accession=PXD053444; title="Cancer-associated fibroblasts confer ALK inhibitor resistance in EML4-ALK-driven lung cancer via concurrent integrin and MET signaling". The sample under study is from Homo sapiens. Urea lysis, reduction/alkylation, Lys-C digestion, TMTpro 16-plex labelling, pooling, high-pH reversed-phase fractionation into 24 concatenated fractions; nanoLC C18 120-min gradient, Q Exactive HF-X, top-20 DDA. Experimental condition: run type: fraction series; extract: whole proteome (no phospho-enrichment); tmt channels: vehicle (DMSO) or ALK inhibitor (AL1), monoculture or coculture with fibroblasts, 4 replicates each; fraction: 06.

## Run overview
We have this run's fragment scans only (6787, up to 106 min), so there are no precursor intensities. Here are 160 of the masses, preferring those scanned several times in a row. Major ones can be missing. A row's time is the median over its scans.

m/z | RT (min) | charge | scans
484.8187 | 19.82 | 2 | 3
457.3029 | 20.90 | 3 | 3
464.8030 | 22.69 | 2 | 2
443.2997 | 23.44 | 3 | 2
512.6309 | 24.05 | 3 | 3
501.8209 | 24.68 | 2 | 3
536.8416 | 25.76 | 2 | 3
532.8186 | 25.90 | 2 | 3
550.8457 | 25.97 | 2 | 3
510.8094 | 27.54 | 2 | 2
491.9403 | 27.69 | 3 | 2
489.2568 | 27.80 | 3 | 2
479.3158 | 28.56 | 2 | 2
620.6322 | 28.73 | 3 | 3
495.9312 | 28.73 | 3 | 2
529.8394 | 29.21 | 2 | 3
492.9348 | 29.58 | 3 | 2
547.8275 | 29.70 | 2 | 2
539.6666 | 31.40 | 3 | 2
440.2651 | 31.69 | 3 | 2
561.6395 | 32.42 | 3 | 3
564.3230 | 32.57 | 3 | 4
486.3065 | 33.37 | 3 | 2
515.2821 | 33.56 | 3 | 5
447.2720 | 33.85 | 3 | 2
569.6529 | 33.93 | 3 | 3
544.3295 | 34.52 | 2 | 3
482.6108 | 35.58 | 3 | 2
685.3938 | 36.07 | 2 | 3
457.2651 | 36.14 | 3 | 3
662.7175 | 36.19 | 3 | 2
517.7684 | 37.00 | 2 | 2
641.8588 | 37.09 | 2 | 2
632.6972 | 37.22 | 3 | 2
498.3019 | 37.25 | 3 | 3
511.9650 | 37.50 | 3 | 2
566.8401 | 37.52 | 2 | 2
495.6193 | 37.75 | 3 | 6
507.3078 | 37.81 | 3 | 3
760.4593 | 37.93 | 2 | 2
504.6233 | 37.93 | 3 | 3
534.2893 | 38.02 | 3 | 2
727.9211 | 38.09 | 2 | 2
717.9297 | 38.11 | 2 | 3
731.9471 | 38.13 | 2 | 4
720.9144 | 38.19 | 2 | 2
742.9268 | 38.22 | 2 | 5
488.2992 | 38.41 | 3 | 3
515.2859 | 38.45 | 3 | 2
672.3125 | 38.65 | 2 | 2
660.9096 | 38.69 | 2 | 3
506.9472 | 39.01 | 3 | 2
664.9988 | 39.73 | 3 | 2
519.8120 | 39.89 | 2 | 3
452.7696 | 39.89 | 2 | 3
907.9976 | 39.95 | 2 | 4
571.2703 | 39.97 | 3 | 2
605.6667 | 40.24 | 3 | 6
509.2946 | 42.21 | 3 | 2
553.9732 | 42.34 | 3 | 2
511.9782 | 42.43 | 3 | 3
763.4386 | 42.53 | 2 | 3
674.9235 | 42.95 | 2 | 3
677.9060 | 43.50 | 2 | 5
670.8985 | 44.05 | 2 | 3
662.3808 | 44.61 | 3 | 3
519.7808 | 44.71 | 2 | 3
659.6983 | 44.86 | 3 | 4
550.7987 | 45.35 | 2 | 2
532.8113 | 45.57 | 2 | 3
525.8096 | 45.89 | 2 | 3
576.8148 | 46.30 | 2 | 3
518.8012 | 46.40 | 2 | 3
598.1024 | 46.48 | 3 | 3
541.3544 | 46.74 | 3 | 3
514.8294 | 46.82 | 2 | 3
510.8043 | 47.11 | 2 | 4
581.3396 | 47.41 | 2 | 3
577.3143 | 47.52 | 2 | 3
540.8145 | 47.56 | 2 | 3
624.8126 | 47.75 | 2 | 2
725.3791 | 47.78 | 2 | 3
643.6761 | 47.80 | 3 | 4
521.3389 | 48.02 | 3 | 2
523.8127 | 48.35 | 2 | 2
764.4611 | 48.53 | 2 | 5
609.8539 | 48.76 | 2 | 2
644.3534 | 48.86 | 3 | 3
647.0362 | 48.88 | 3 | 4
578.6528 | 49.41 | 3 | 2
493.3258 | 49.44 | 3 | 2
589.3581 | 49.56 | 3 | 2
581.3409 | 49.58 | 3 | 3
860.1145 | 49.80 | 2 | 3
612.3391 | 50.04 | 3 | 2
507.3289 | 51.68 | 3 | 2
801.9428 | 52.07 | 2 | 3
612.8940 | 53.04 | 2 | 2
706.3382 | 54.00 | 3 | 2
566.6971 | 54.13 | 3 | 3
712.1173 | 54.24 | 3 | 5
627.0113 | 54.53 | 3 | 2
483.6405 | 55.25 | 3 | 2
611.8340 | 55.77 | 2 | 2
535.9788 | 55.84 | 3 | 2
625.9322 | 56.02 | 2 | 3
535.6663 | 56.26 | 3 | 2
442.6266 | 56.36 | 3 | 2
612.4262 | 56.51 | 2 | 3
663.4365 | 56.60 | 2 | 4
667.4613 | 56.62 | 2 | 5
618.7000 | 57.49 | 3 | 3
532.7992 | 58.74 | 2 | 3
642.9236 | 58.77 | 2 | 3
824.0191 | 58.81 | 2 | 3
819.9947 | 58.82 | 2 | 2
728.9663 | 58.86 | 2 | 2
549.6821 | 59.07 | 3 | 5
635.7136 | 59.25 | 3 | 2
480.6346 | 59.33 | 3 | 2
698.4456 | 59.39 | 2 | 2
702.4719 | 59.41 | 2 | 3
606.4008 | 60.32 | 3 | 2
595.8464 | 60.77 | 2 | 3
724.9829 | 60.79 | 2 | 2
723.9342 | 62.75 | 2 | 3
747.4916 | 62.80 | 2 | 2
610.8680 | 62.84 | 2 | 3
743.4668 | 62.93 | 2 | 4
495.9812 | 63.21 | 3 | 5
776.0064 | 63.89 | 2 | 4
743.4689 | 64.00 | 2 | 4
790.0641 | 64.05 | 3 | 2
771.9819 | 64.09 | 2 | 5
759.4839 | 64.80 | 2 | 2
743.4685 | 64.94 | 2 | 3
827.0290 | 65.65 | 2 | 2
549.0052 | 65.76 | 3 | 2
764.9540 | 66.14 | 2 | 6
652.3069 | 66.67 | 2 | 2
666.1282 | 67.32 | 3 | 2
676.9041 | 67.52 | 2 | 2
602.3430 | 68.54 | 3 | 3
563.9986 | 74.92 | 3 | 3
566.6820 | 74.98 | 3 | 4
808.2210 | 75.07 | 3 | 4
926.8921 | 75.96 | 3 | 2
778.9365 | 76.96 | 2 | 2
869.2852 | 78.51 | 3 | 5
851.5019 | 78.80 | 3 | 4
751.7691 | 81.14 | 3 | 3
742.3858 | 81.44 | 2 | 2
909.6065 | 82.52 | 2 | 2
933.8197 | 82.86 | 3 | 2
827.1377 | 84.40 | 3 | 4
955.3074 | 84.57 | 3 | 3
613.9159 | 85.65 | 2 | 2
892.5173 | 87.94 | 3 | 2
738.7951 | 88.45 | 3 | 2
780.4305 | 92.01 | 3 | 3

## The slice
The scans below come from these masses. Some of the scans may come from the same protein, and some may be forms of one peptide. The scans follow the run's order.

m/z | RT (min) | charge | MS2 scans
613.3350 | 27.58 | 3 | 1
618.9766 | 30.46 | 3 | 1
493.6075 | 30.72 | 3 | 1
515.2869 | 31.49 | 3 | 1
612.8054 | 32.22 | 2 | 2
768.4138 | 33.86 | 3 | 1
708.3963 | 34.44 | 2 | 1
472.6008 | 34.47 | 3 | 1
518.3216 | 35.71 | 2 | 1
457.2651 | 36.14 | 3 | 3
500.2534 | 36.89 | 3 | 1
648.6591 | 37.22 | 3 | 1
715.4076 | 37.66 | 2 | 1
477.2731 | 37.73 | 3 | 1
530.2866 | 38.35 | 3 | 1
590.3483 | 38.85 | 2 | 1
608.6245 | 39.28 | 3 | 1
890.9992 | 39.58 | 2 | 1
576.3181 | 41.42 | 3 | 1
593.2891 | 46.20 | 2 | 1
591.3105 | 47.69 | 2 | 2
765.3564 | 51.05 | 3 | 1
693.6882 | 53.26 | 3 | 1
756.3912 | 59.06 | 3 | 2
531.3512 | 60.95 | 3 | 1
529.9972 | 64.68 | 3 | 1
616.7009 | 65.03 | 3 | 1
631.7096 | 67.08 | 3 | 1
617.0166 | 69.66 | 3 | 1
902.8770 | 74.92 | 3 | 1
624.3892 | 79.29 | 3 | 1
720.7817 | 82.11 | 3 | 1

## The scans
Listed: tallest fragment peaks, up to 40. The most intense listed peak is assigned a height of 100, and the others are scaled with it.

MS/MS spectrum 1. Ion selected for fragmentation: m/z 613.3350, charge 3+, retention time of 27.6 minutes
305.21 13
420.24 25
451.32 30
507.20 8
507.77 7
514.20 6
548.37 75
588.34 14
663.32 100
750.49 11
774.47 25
Best candidate: [+304.2071]-DQDSRSAPEPK[+304.2071] (firm)
Labelled peaks: 451.32 y1 | 548.37 y2 | 774.47 y4 | 588.34 y8²⁺ | 420.24 b1 | 663.32 b3 | 305.21 cleaved tag

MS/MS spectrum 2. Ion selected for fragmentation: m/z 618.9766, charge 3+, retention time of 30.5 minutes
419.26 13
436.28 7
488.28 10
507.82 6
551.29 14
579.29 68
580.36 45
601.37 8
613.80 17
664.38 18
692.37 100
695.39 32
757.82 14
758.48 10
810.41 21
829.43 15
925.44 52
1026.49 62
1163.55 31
Best candidate: [+304.2071]-NC[+57.0215]IHTDDDEK[+304.2071] (firm)
Labelled peaks: 580.36 y2 | 695.39 y3 | 810.41 y4 | 925.44 y5 | 1026.49 y6 | 1163.55 y7 | 419.26 b1 | 579.29 b2 | 692.37 b3 | 829.43 b4 | 664.38 a3

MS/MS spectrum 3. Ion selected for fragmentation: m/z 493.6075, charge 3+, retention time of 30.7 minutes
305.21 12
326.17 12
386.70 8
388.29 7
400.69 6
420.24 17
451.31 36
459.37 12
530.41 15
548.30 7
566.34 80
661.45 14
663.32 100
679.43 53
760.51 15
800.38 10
Best candidate: [+304.2071]-DQDHLDK[+304.2071] (firm)
Labelled peaks: 451.31 y1 | 566.34 y2 | 679.43 y3 | 420.24 b1 | 548.30 b2 | 663.32 b3 | 800.38 b4 | 400.69 b4²⁺ | 305.21 cleaved tag

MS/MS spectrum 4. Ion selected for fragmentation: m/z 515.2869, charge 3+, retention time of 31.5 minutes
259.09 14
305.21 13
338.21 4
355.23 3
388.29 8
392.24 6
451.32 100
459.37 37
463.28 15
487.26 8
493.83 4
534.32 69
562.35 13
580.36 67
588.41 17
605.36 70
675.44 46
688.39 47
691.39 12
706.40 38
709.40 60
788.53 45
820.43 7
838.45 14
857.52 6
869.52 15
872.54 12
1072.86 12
Best candidate: [+304.2071]-SAAATEEEK[+304.2071] (firm)
Labelled peaks: 451.32 y1 | 580.36 y2 | 709.40 y3 | 838.45 y4 | 392.24 b1 | 463.28 b2 | 534.32 b3 | 605.36 b4 | 706.40 b5 | 562.35 y2-H2O | 691.39 y3-H2O | 820.43 y4-H2O | 688.39 b5-H2O | 259.09 int EE | 305.21 cleaved tag

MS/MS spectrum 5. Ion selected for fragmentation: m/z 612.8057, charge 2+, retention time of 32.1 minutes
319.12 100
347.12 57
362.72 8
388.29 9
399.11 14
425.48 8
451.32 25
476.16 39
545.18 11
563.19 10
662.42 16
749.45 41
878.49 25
Best candidate: C[+57.0215]WESNPK[+304.2071] (good)
Labelled peaks: 451.32 y1 | 662.42 y3 | 749.45 y4 | 878.49 y5 | 347.12 b2 | 476.16 b3 | 563.19 b4 | 545.18 b4-H2O | 319.12 a2

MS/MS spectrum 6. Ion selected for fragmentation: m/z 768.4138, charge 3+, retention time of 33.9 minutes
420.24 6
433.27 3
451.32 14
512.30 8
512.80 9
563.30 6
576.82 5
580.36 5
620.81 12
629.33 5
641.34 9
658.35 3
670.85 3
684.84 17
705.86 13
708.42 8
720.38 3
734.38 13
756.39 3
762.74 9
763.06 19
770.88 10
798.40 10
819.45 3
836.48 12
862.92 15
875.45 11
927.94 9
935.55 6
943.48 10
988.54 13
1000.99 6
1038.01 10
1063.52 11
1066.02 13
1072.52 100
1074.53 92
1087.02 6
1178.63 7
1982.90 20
Best candidate: [+304.2071]-QAQENLHDQVQEQK[+304.2071] (firm)
Labelled peaks: 451.32 y1 | 708.42 y3 | 836.48 y4 | 935.55 y5 | 1178.63 y7 | 658.35 y8²⁺ | 433.27 b1 | 875.45 b5 | 988.54 b6 | 563.30 b7²⁺ | 620.81 b8²⁺ | 684.84 b9²⁺ | 734.38 b10²⁺ | 798.40 b11²⁺ | 819.45 y4-NH3 | 762.74 precursor-NH3³⁺

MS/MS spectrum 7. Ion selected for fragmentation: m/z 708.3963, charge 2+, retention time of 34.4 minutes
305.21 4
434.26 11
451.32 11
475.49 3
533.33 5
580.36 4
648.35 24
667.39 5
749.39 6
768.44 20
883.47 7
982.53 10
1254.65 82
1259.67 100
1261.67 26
Best candidate: [+304.2071]-EVDTSEK[+304.2071] (firm)
Labelled peaks: 451.32 y1 | 580.36 y2 | 667.39 y3 | 768.44 y4 | 883.47 y5 | 982.53 y6 | 434.26 b1 | 533.33 b2 | 648.35 b3 | 749.39 b4 | 305.21 cleaved tag

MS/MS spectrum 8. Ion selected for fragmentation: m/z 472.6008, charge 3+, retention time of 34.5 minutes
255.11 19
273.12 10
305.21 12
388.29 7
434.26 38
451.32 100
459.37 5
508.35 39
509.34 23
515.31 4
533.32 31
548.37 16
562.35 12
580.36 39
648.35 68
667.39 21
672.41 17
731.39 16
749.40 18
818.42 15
The same neutral mass as scan 7, at another charge and at about the same time. The peaks in common include scan 7's b1, b2, b3, b4, y1, y2 and y3.
Best candidate: [+304.2071]-EVDTSEK[+304.2071] (firm)
Labelled peaks: 451.32 y1 | 580.36 y2 | 667.39 y3 | 434.26 b1 | 533.32 b2 | 648.35 b3 | 749.40 b4 | 562.35 y2-H2O | 515.31 b2-H2O | 731.39 b4-H2O | 818.42 b5-H2O | 305.21 cleaved tag

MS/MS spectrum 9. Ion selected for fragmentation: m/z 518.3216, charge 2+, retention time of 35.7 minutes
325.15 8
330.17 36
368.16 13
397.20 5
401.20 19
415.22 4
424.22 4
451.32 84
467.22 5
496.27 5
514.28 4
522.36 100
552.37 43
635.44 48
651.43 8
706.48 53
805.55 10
Best candidate: TEVALAK[+304.2071] (firm)
Labelled peaks: 451.32 y1 | 522.36 y2 | 635.44 y3 | 706.48 y4 | 805.55 y5 | 330.17 b3 | 401.20 b4 | 514.28 b5 | 496.27 b5-H2O

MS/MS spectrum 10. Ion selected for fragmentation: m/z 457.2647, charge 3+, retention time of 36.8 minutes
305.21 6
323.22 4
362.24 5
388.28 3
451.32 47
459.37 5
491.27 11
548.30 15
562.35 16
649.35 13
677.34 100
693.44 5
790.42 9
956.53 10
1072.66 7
Best candidate: [+304.2071]-GEGEIEK[+304.2071] (good)
Labelled peaks: 451.32 y1 | 693.44 y3 | 362.24 b1 | 491.27 b2 | 548.30 b3 | 677.34 b4 | 790.42 b5 | 562.35 y2-H2O | 649.35 a4 | 305.21 cleaved tag

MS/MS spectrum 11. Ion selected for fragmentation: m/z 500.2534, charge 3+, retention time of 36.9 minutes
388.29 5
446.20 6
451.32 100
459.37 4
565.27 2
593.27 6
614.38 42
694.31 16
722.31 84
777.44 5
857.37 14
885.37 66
Best candidate: SSRDFEYYK[+304.2071] (firm)
Labelled peaks: 451.32 y1 | 614.38 y2 | 777.44 y3 | 446.20 b4 | 593.27 b5 | 722.31 b6 | 885.37 b7 | 565.27 a5 | 694.31 a6 | 857.37 a7

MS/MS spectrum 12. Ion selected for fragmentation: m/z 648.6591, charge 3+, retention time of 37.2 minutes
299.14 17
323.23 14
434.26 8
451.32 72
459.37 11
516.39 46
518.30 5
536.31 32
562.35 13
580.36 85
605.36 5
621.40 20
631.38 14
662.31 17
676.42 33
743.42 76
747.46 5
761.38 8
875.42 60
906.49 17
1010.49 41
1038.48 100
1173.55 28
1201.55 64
Best candidate: TTRTSDVGGYYYEK[+304.2071] (firm)
Labelled peaks: 451.32 y1 | 580.36 y2 | 743.42 y3 | 906.49 y4 | 662.31 b6 | 761.38 b7 | 875.42 b9 | 1038.48 b10 | 1201.55 b11 | 562.35 y2-H2O | 1010.49 a10 | 1173.55 a11

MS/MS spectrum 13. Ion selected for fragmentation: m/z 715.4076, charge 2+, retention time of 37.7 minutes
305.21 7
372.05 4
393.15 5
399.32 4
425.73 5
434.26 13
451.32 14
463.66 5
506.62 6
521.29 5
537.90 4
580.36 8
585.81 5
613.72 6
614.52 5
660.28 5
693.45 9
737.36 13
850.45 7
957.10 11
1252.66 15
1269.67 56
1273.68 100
Best candidate: [+304.2071]-ESTDIEK[+304.2071] (firm)
Labelled peaks: 451.32 y1 | 580.36 y2 | 693.45 y3 | 434.26 b1 | 521.29 b2 | 737.36 b4 | 850.45 b5

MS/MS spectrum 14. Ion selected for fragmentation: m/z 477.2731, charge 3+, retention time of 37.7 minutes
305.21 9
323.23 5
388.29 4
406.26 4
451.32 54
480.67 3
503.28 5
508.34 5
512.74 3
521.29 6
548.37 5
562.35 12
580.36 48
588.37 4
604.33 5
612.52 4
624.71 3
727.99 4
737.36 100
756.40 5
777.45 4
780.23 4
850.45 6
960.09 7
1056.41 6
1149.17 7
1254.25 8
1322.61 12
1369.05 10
The same neutral mass as scan 13, at another charge and at about the same time. Recurring here: that scan's b2, b4, b5, y1 and y2.
Best candidate: [+304.2071]-ESTDIEK[+304.2071] (good)
Labelled peaks: 451.32 y1 | 580.36 y2 | 521.29 b2 | 737.36 b4 | 850.45 b5 | 562.35 y2-H2O | 503.28 b2-H2O | 604.33 b3-H2O | 406.26 a1 | 305.21 cleaved tag

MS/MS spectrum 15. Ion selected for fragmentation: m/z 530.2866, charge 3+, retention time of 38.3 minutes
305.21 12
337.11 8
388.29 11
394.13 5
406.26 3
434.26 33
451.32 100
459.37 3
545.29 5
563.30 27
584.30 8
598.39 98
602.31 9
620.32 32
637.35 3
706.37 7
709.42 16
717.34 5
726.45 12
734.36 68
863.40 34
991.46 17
Best candidate: [+304.2071]-EEGNEQFK[+304.2071] (firm)
Labelled peaks: 451.32 y1 | 598.39 y2 | 726.45 y3 | 434.26 b1 | 563.30 b2 | 620.32 b3 | 734.36 b4 | 863.40 b5 | 991.46 b6 | 709.42 y3-NH3 | 545.29 b2-H2O | 602.31 b3-H2O | 717.34 b4-NH3 | 406.26 a1 | 706.37 a4 | 305.21 cleaved tag

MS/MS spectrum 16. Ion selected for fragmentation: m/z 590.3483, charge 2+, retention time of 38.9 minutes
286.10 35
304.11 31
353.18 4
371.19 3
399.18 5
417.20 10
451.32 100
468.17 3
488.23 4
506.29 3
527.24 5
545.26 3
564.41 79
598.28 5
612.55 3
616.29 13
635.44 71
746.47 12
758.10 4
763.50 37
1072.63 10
Best candidate: SSELQAIK[+304.2071] (firm)
Labelled peaks: 451.32 y1 | 564.41 y2 | 635.44 y3 | 763.50 y4 | 304.11 b3 | 417.20 b4 | 545.26 b5 | 616.29 b6 | 746.47 y4-NH3 | 286.10 b3-H2O | 399.18 b4-H2O | 527.24 b5-H2O | 598.28 b6-H2O | 353.18 int ELQ-H2O | 371.19 int ELQ

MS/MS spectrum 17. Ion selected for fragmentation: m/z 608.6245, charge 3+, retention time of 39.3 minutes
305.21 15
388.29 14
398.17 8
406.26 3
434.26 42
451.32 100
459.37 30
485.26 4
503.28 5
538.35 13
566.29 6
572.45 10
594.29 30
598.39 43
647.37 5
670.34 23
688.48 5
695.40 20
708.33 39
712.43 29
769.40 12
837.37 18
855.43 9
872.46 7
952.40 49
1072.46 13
Best candidate: [+304.2071]-EC[+57.0215]NEDC[+57.0215]NFK[+304.2071] (firm)
Labelled peaks: 451.32 y1 | 712.43 y3 | 872.46 y4 | 434.26 b1 | 594.29 b2 | 708.33 b3 | 837.37 b4 | 952.40 b5 | 695.40 y3-NH3 | 855.43 y4-NH3 | 406.26 a1 | 566.29 a2 | 305.21 cleaved tag

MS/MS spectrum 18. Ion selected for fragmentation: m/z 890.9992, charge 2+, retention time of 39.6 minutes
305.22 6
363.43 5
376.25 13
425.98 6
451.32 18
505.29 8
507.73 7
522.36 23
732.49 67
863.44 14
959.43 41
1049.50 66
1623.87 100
Best candidate: [+304.2071]-AETQEGEPIAK[+304.2071] (firm)
Labelled peaks: 451.32 y1 | 522.36 y2 | 732.49 y4 | 376.25 b1 | 505.29 b2 | 863.44 b5 | 1049.50 b7 | 305.22 cleaved tag

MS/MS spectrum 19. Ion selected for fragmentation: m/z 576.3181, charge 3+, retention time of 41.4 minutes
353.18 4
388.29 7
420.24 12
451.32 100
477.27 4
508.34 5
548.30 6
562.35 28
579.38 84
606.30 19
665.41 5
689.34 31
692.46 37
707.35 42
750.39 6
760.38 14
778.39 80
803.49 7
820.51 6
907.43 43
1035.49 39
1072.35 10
Best candidate: [+304.2071]-N[+0.9840]GETAEQLQK[+304.2071] (firm)
Labelled peaks: 451.32 y1 | 579.38 y2 | 692.46 y3 | 820.51 y4 | 420.24 b1 | 477.27 b2 | 606.30 b3 | 707.35 b4 | 778.39 b5 | 907.43 b6 | 1035.49 b7 | 562.35 y2-NH3 | 803.49 y4-NH3 | 689.34 b4-H2O | 760.38 b5-H2O | 750.39 a5

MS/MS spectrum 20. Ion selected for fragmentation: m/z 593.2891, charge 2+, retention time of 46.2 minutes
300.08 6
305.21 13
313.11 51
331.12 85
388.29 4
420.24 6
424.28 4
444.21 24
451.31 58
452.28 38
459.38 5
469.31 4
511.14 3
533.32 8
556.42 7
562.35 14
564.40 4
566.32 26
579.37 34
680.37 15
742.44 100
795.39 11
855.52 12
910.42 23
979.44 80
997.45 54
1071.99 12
Best candidate: [+304.2071]-FNNDDSVA (good)
Labelled peaks: 452.28 b1 | 566.32 b2 | 680.37 b3 | 795.39 b4 | 910.42 b5 | 997.45 b6 | 979.44 b6-H2O | 424.28 a1 | 305.21 cleaved tag

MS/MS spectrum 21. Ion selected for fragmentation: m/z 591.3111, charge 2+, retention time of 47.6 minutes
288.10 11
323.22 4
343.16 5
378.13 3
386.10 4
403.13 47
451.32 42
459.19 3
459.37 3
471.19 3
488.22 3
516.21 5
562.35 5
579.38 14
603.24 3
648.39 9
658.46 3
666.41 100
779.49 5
Best candidate: [+42.0106]-MNDISQK[+304.2071] (firm)
Labelled peaks: 451.32 y1 | 579.38 y2 | 666.41 y3 | 779.49 y4 | 288.10 b2 | 403.13 b3 | 516.21 b4 | 603.24 b5 | 562.35 y2-NH3 | 386.10 b3-NH3 | 488.22 a4 | 343.16 int NDI

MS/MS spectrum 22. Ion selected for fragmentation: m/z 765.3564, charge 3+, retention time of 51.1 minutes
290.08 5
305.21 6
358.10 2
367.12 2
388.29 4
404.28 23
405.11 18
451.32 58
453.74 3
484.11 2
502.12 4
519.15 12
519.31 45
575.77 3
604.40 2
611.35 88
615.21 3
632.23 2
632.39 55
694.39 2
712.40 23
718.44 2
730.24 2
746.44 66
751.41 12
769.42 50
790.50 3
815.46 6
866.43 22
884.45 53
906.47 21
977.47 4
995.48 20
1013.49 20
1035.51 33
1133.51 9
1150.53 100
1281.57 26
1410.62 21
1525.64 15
Best candidate: [+304.2071]-VDINC[+57.0215]EDMEDGTC[+57.0215]K[+304.2071] (firm)
Labelled peaks: 451.32 y1 | 611.35 y2 | 712.40 y3 | 769.42 y4 | 884.45 y5 | 1013.49 y6 | 404.28 b1 | 519.31 b2 | 632.39 b3 | 746.44 b4 | 906.47 b5 | 1035.51 b6 | 1150.53 b7 | 1281.57 b8 | 1410.62 b9 | 1525.64 b10 | 694.39 y3-H2O | 751.41 y4-H2O | 866.43 y5-H2O | 995.48 y6-H2O | 1133.51 b7-NH3 | 604.40 a3 | 718.44 a4 | 290.08 int C[+57.0215]E | 405.11 int C[+57.0215]ED | 519.15 int NC[+57.0215]ED | 305.21 cleaved tag

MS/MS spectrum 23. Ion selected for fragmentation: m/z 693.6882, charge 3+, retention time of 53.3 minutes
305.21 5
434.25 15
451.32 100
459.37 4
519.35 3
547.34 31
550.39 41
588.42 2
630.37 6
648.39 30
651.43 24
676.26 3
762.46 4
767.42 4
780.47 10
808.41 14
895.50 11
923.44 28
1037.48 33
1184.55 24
Best candidate: [+304.2071]-EITC[+57.0215]DNFDETVK[+304.2071] (firm)
Labelled peaks: 451.32 y1 | 550.39 y2 | 651.43 y3 | 780.47 y4 | 895.50 y5 | 434.25 b1 | 547.34 b2 | 648.39 b3 | 808.41 b4 | 923.44 b5 | 1037.48 b6 | 1184.55 b7 | 762.46 y4-H2O | 630.37 b3-H2O | 519.35 a2 | 305.21 cleaved tag

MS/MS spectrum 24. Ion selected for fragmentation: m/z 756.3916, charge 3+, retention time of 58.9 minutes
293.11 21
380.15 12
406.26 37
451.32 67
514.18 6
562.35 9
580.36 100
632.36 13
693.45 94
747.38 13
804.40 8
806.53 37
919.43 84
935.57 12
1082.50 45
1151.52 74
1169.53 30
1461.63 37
Best candidate: [+304.2071]-TPEDGDYSYEIIEK[+304.2071] (firm)
Labelled peaks: 451.32 y1 | 580.36 y2 | 693.45 y3 | 806.53 y4 | 935.57 y5 | 406.26 b1 | 632.36 b3 | 747.38 b4 | 804.40 b5 | 919.43 b6 | 1082.50 b7 | 1169.53 b8 | 1461.63 b10 | 562.35 y2-H2O | 1151.52 b8-H2O | 293.11 int YE | 380.15 int SYE | 514.18 int PEDGD

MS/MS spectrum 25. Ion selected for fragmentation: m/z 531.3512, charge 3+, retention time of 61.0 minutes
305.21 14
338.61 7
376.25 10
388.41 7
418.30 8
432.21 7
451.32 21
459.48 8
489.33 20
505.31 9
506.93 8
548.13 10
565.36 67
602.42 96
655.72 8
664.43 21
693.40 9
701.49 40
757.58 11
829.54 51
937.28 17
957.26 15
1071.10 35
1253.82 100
Best candidate: [+304.2071]-ALLVQVVNK[+304.2071] (firm)
Labelled peaks: 451.32 y1 | 565.36 y2 | 664.43 y3 | 376.25 b1 | 489.33 b2 | 602.42 b3 | 701.49 b4 | 829.54 b5 | 305.21 cleaved tag

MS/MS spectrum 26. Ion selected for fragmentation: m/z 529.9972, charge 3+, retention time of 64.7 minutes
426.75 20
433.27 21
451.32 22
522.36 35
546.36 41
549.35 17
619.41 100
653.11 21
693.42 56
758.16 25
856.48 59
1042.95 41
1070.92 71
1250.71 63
Best candidate: [+304.2071]-QLFYLPAK[+304.2071] (firm)
Labelled peaks: 451.32 y1 | 522.36 y2 | 619.41 y3 | 433.27 b1 | 546.36 b2 | 693.42 b3 | 856.48 b4

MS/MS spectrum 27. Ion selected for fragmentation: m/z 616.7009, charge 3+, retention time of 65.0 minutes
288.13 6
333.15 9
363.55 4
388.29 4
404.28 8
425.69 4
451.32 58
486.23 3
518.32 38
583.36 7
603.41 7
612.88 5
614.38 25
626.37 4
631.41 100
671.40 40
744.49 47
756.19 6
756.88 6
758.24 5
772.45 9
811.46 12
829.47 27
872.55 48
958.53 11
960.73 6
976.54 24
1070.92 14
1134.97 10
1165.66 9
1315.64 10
Best candidate: [+304.2071]-VNIIQFGTGYK[+304.2071] (firm)
Labelled peaks: 451.32 y1 | 614.38 y2 | 671.40 y3 | 772.45 y4 | 829.47 y5 | 976.54 y6 | 404.28 b1 | 518.32 b2 | 631.41 b3 | 744.49 b4 | 872.55 b5 | 811.46 y5-H2O | 958.53 y6-H2O | 603.41 a3 | 333.15 int QFG

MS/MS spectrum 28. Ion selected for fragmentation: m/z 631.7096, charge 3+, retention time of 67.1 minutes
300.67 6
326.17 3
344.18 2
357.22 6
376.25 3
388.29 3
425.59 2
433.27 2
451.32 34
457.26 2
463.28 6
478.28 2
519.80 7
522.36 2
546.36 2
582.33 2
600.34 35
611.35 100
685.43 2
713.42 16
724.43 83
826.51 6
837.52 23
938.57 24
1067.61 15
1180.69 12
Best candidate: [+304.2071]-ASHLLETLLC[+57.0215]K[+304.2071] (firm)
Labelled peaks: 451.32 y1 | 611.35 y2 | 724.43 y3 | 837.52 y4 | 938.57 y5 | 1067.61 y6 | 1180.69 y7 | 376.25 b1 | 463.28 b2 | 600.34 b3 | 300.67 b3²⁺ | 713.42 b4 | 357.22 b4²⁺ | 826.51 b5 | 478.28 b6²⁺ | 582.33 b3-H2O | 519.80 b7-H2O²⁺ | 685.43 a4 | 326.17 int LET-H2O | 344.18 int LET | 457.26 int LLET

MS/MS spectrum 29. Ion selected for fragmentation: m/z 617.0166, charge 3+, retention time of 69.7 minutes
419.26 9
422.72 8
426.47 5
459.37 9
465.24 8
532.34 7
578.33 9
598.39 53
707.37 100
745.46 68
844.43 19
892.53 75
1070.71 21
Best candidate: [+304.2071]-C[+57.0215]LEHLFFFK[+304.2071] (firm)
Labelled peaks: 598.39 y2 | 745.46 y3 | 892.53 y4 | 465.24 b1 | 578.33 b2 | 707.37 b3 | 844.43 b4 | 422.72 b4²⁺

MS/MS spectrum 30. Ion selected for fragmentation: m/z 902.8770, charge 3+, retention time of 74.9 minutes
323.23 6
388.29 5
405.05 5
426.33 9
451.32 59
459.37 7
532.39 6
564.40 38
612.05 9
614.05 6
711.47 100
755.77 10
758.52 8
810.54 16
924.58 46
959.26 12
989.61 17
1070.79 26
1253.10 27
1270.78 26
Best candidate: [+304.2071]-INRLSTPIAGLDNINVFLK[+304.2071] (good)
Labelled peaks: 451.32 y1 | 564.40 y2 | 711.47 y3 | 810.54 y4 | 924.58 y5 | 989.61 b6 | 1270.78 b9

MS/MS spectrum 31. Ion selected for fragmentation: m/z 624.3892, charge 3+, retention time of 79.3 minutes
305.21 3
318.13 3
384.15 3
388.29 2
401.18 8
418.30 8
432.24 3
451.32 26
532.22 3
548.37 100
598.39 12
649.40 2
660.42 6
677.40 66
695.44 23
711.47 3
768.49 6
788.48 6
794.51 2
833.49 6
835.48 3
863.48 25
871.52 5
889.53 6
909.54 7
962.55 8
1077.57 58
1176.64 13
Best candidate: [+304.2071]-IEIQTLTGLFK[+304.2071] (firm)
Labelled peaks: 451.32 y1 | 598.39 y2 | 711.47 y3 | 768.49 y4 | 418.30 b1 | 660.42 b3 | 788.48 b4 | 889.53 b5 | 871.52 b5-H2O | 305.21 cleaved tag

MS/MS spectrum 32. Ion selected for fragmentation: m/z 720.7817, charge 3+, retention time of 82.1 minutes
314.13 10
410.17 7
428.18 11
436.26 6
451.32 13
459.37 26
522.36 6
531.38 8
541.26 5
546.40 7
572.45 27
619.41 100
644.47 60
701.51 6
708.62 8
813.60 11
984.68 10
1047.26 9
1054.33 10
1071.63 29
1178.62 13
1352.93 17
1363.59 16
Best candidate: [+304.2071]-ILLPDTNLMLLPAK[+304.2071] (good)
Labelled peaks: 451.32 y1 | 522.36 y2 | 619.41 y3 | 531.38 b2 | 644.47 b3 | 1071.63 b7 | 314.13 int PDT | 428.18 int PDTN | 541.26 int PDTNL

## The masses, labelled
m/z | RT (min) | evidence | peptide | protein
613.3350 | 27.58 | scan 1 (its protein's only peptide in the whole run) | [+304.2071]-DQDSRSAPEPK[+304.2071] | EIF4B (rests on one peptide)
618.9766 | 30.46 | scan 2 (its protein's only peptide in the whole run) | [+304.2071]-NC[+57.0215]IHTDDDEK[+304.2071] | SQOR (rests on one peptide)
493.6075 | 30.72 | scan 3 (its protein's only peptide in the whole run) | [+304.2071]-DQDHLDK[+304.2071] | PDRG1 (rests on one peptide)
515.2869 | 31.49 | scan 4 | [+304.2071]-SAAATEEEK[+304.2071] | DHX29
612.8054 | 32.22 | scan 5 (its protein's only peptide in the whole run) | C[+57.0215]WESNPK[+304.2071] | HEXB (rests on one peptide)
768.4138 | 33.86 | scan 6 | [+304.2071]-QAQENLHDQVQEQK[+304.2071] | EEA1
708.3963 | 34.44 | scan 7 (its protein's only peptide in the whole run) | [+304.2071]-EVDTSEK[+304.2071] | NUCB1 (rests on one peptide)
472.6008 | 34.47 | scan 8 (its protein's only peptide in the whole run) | [+304.2071]-EVDTSEK[+304.2071] | NUCB1 (rests on one peptide)
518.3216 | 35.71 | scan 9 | TEVALAK[+304.2071] | MAP4
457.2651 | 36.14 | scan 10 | [+304.2071]-GEGEIEK[+304.2071] | EEA1
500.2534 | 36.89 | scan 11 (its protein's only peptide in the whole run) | SSRDFEYYK[+304.2071] | SLC44A2 (rests on one peptide)
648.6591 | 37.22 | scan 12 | TTRTSDVGGYYYEK[+304.2071] | MAP1B
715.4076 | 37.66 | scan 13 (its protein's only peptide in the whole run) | [+304.2071]-ESTDIEK[+304.2071] | MACF1 (rests on one peptide)
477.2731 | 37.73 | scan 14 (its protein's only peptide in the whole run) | [+304.2071]-ESTDIEK[+304.2071] | MACF1 (rests on one peptide)
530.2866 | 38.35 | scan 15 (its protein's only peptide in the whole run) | [+304.2071]-EEGNEQFK[+304.2071] | TTC1 (rests on one peptide)
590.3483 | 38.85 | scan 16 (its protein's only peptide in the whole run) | SSELQAIK[+304.2071] | RALY (rests on one peptide)
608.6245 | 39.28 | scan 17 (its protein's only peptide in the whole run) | [+304.2071]-EC[+57.0215]NEDC[+57.0215]NFK[+304.2071] | FGF7 (rests on one peptide)
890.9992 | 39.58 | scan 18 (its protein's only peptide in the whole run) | [+304.2071]-AETQEGEPIAK[+304.2071] | PPIE (rests on one peptide)
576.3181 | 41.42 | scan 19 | [+304.2071]-N[+0.9840]GETAEQLQK[+304.2071] | PARP4
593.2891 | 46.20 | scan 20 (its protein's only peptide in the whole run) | [+304.2071]-FNNDDSVA | ATP6V0A2 (rests on one peptide)
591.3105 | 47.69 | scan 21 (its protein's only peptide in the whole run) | [+42.0106]-MNDISQK[+304.2071] | NEXN (rests on one peptide)
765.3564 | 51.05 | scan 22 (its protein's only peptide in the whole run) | [+304.2071]-VDINC[+57.0215]EDMEDGTC[+57.0215]K[+304.2071] | FLNC (rests on one peptide)
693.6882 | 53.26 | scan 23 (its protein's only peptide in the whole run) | [+304.2071]-EITC[+57.0215]DNFDETVK[+304.2071] | SMCHD1 (rests on one peptide)
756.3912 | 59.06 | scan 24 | [+304.2071]-TPEDGDYSYEIIEK[+304.2071] | MAP1B
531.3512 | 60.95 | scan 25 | [+304.2071]-ALLVQVVNK[+304.2071] | CEBPZ
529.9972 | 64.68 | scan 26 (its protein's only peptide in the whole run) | [+304.2071]-QLFYLPAK[+304.2071] | MORF4L1 (rests on one peptide)
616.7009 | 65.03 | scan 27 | [+304.2071]-VNIIQFGTGYK[+304.2071] | PARP4
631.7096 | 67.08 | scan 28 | [+304.2071]-ASHLLETLLC[+57.0215]K[+304.2071] | CEBPZ
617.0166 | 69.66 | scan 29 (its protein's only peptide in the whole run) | [+304.2071]-C[+57.0215]LEHLFFFK[+304.2071] | RXRB (or a close relative) (rests on one peptide)
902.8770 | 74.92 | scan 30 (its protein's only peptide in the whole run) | [+304.2071]-INRLSTPIAGLDNINVFLK[+304.2071] | LMO7 (rests on one peptide)
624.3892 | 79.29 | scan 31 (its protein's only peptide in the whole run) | [+304.2071]-IEIQTLTGLFK[+304.2071] | CASP6 (rests on one peptide)
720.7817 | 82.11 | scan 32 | [+304.2071]-ILLPDTNLMLLPAK[+304.2071] | SACS

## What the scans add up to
- Scans 6 and 10: 2 peptides of Early endosome antigen 1 (EEA1, Q15075). These scans cover residues 593-606 and 1302-1308 of its 1411 residues.
- Scans 12 and 24: 2 peptides of Microtubule-associated protein 1B (MAP1B, P46821). These scans cover residues 1895-1908 and 1932-1945 of its 2468 residues.
- Scans 19 and 27: 2 peptides of Protein mono-ADP-ribosyltransferase PARP4 (PARP4, Q9UKK3). These scans cover residues 310-319 and 912-922 of its 1724 residues.
- Scans 25 and 28: 2 peptides of CCAAT/enhancer-binding protein zeta (CEBPZ, Q03701). These scans cover residues 382-390 and 402-412 of its 1054 residues.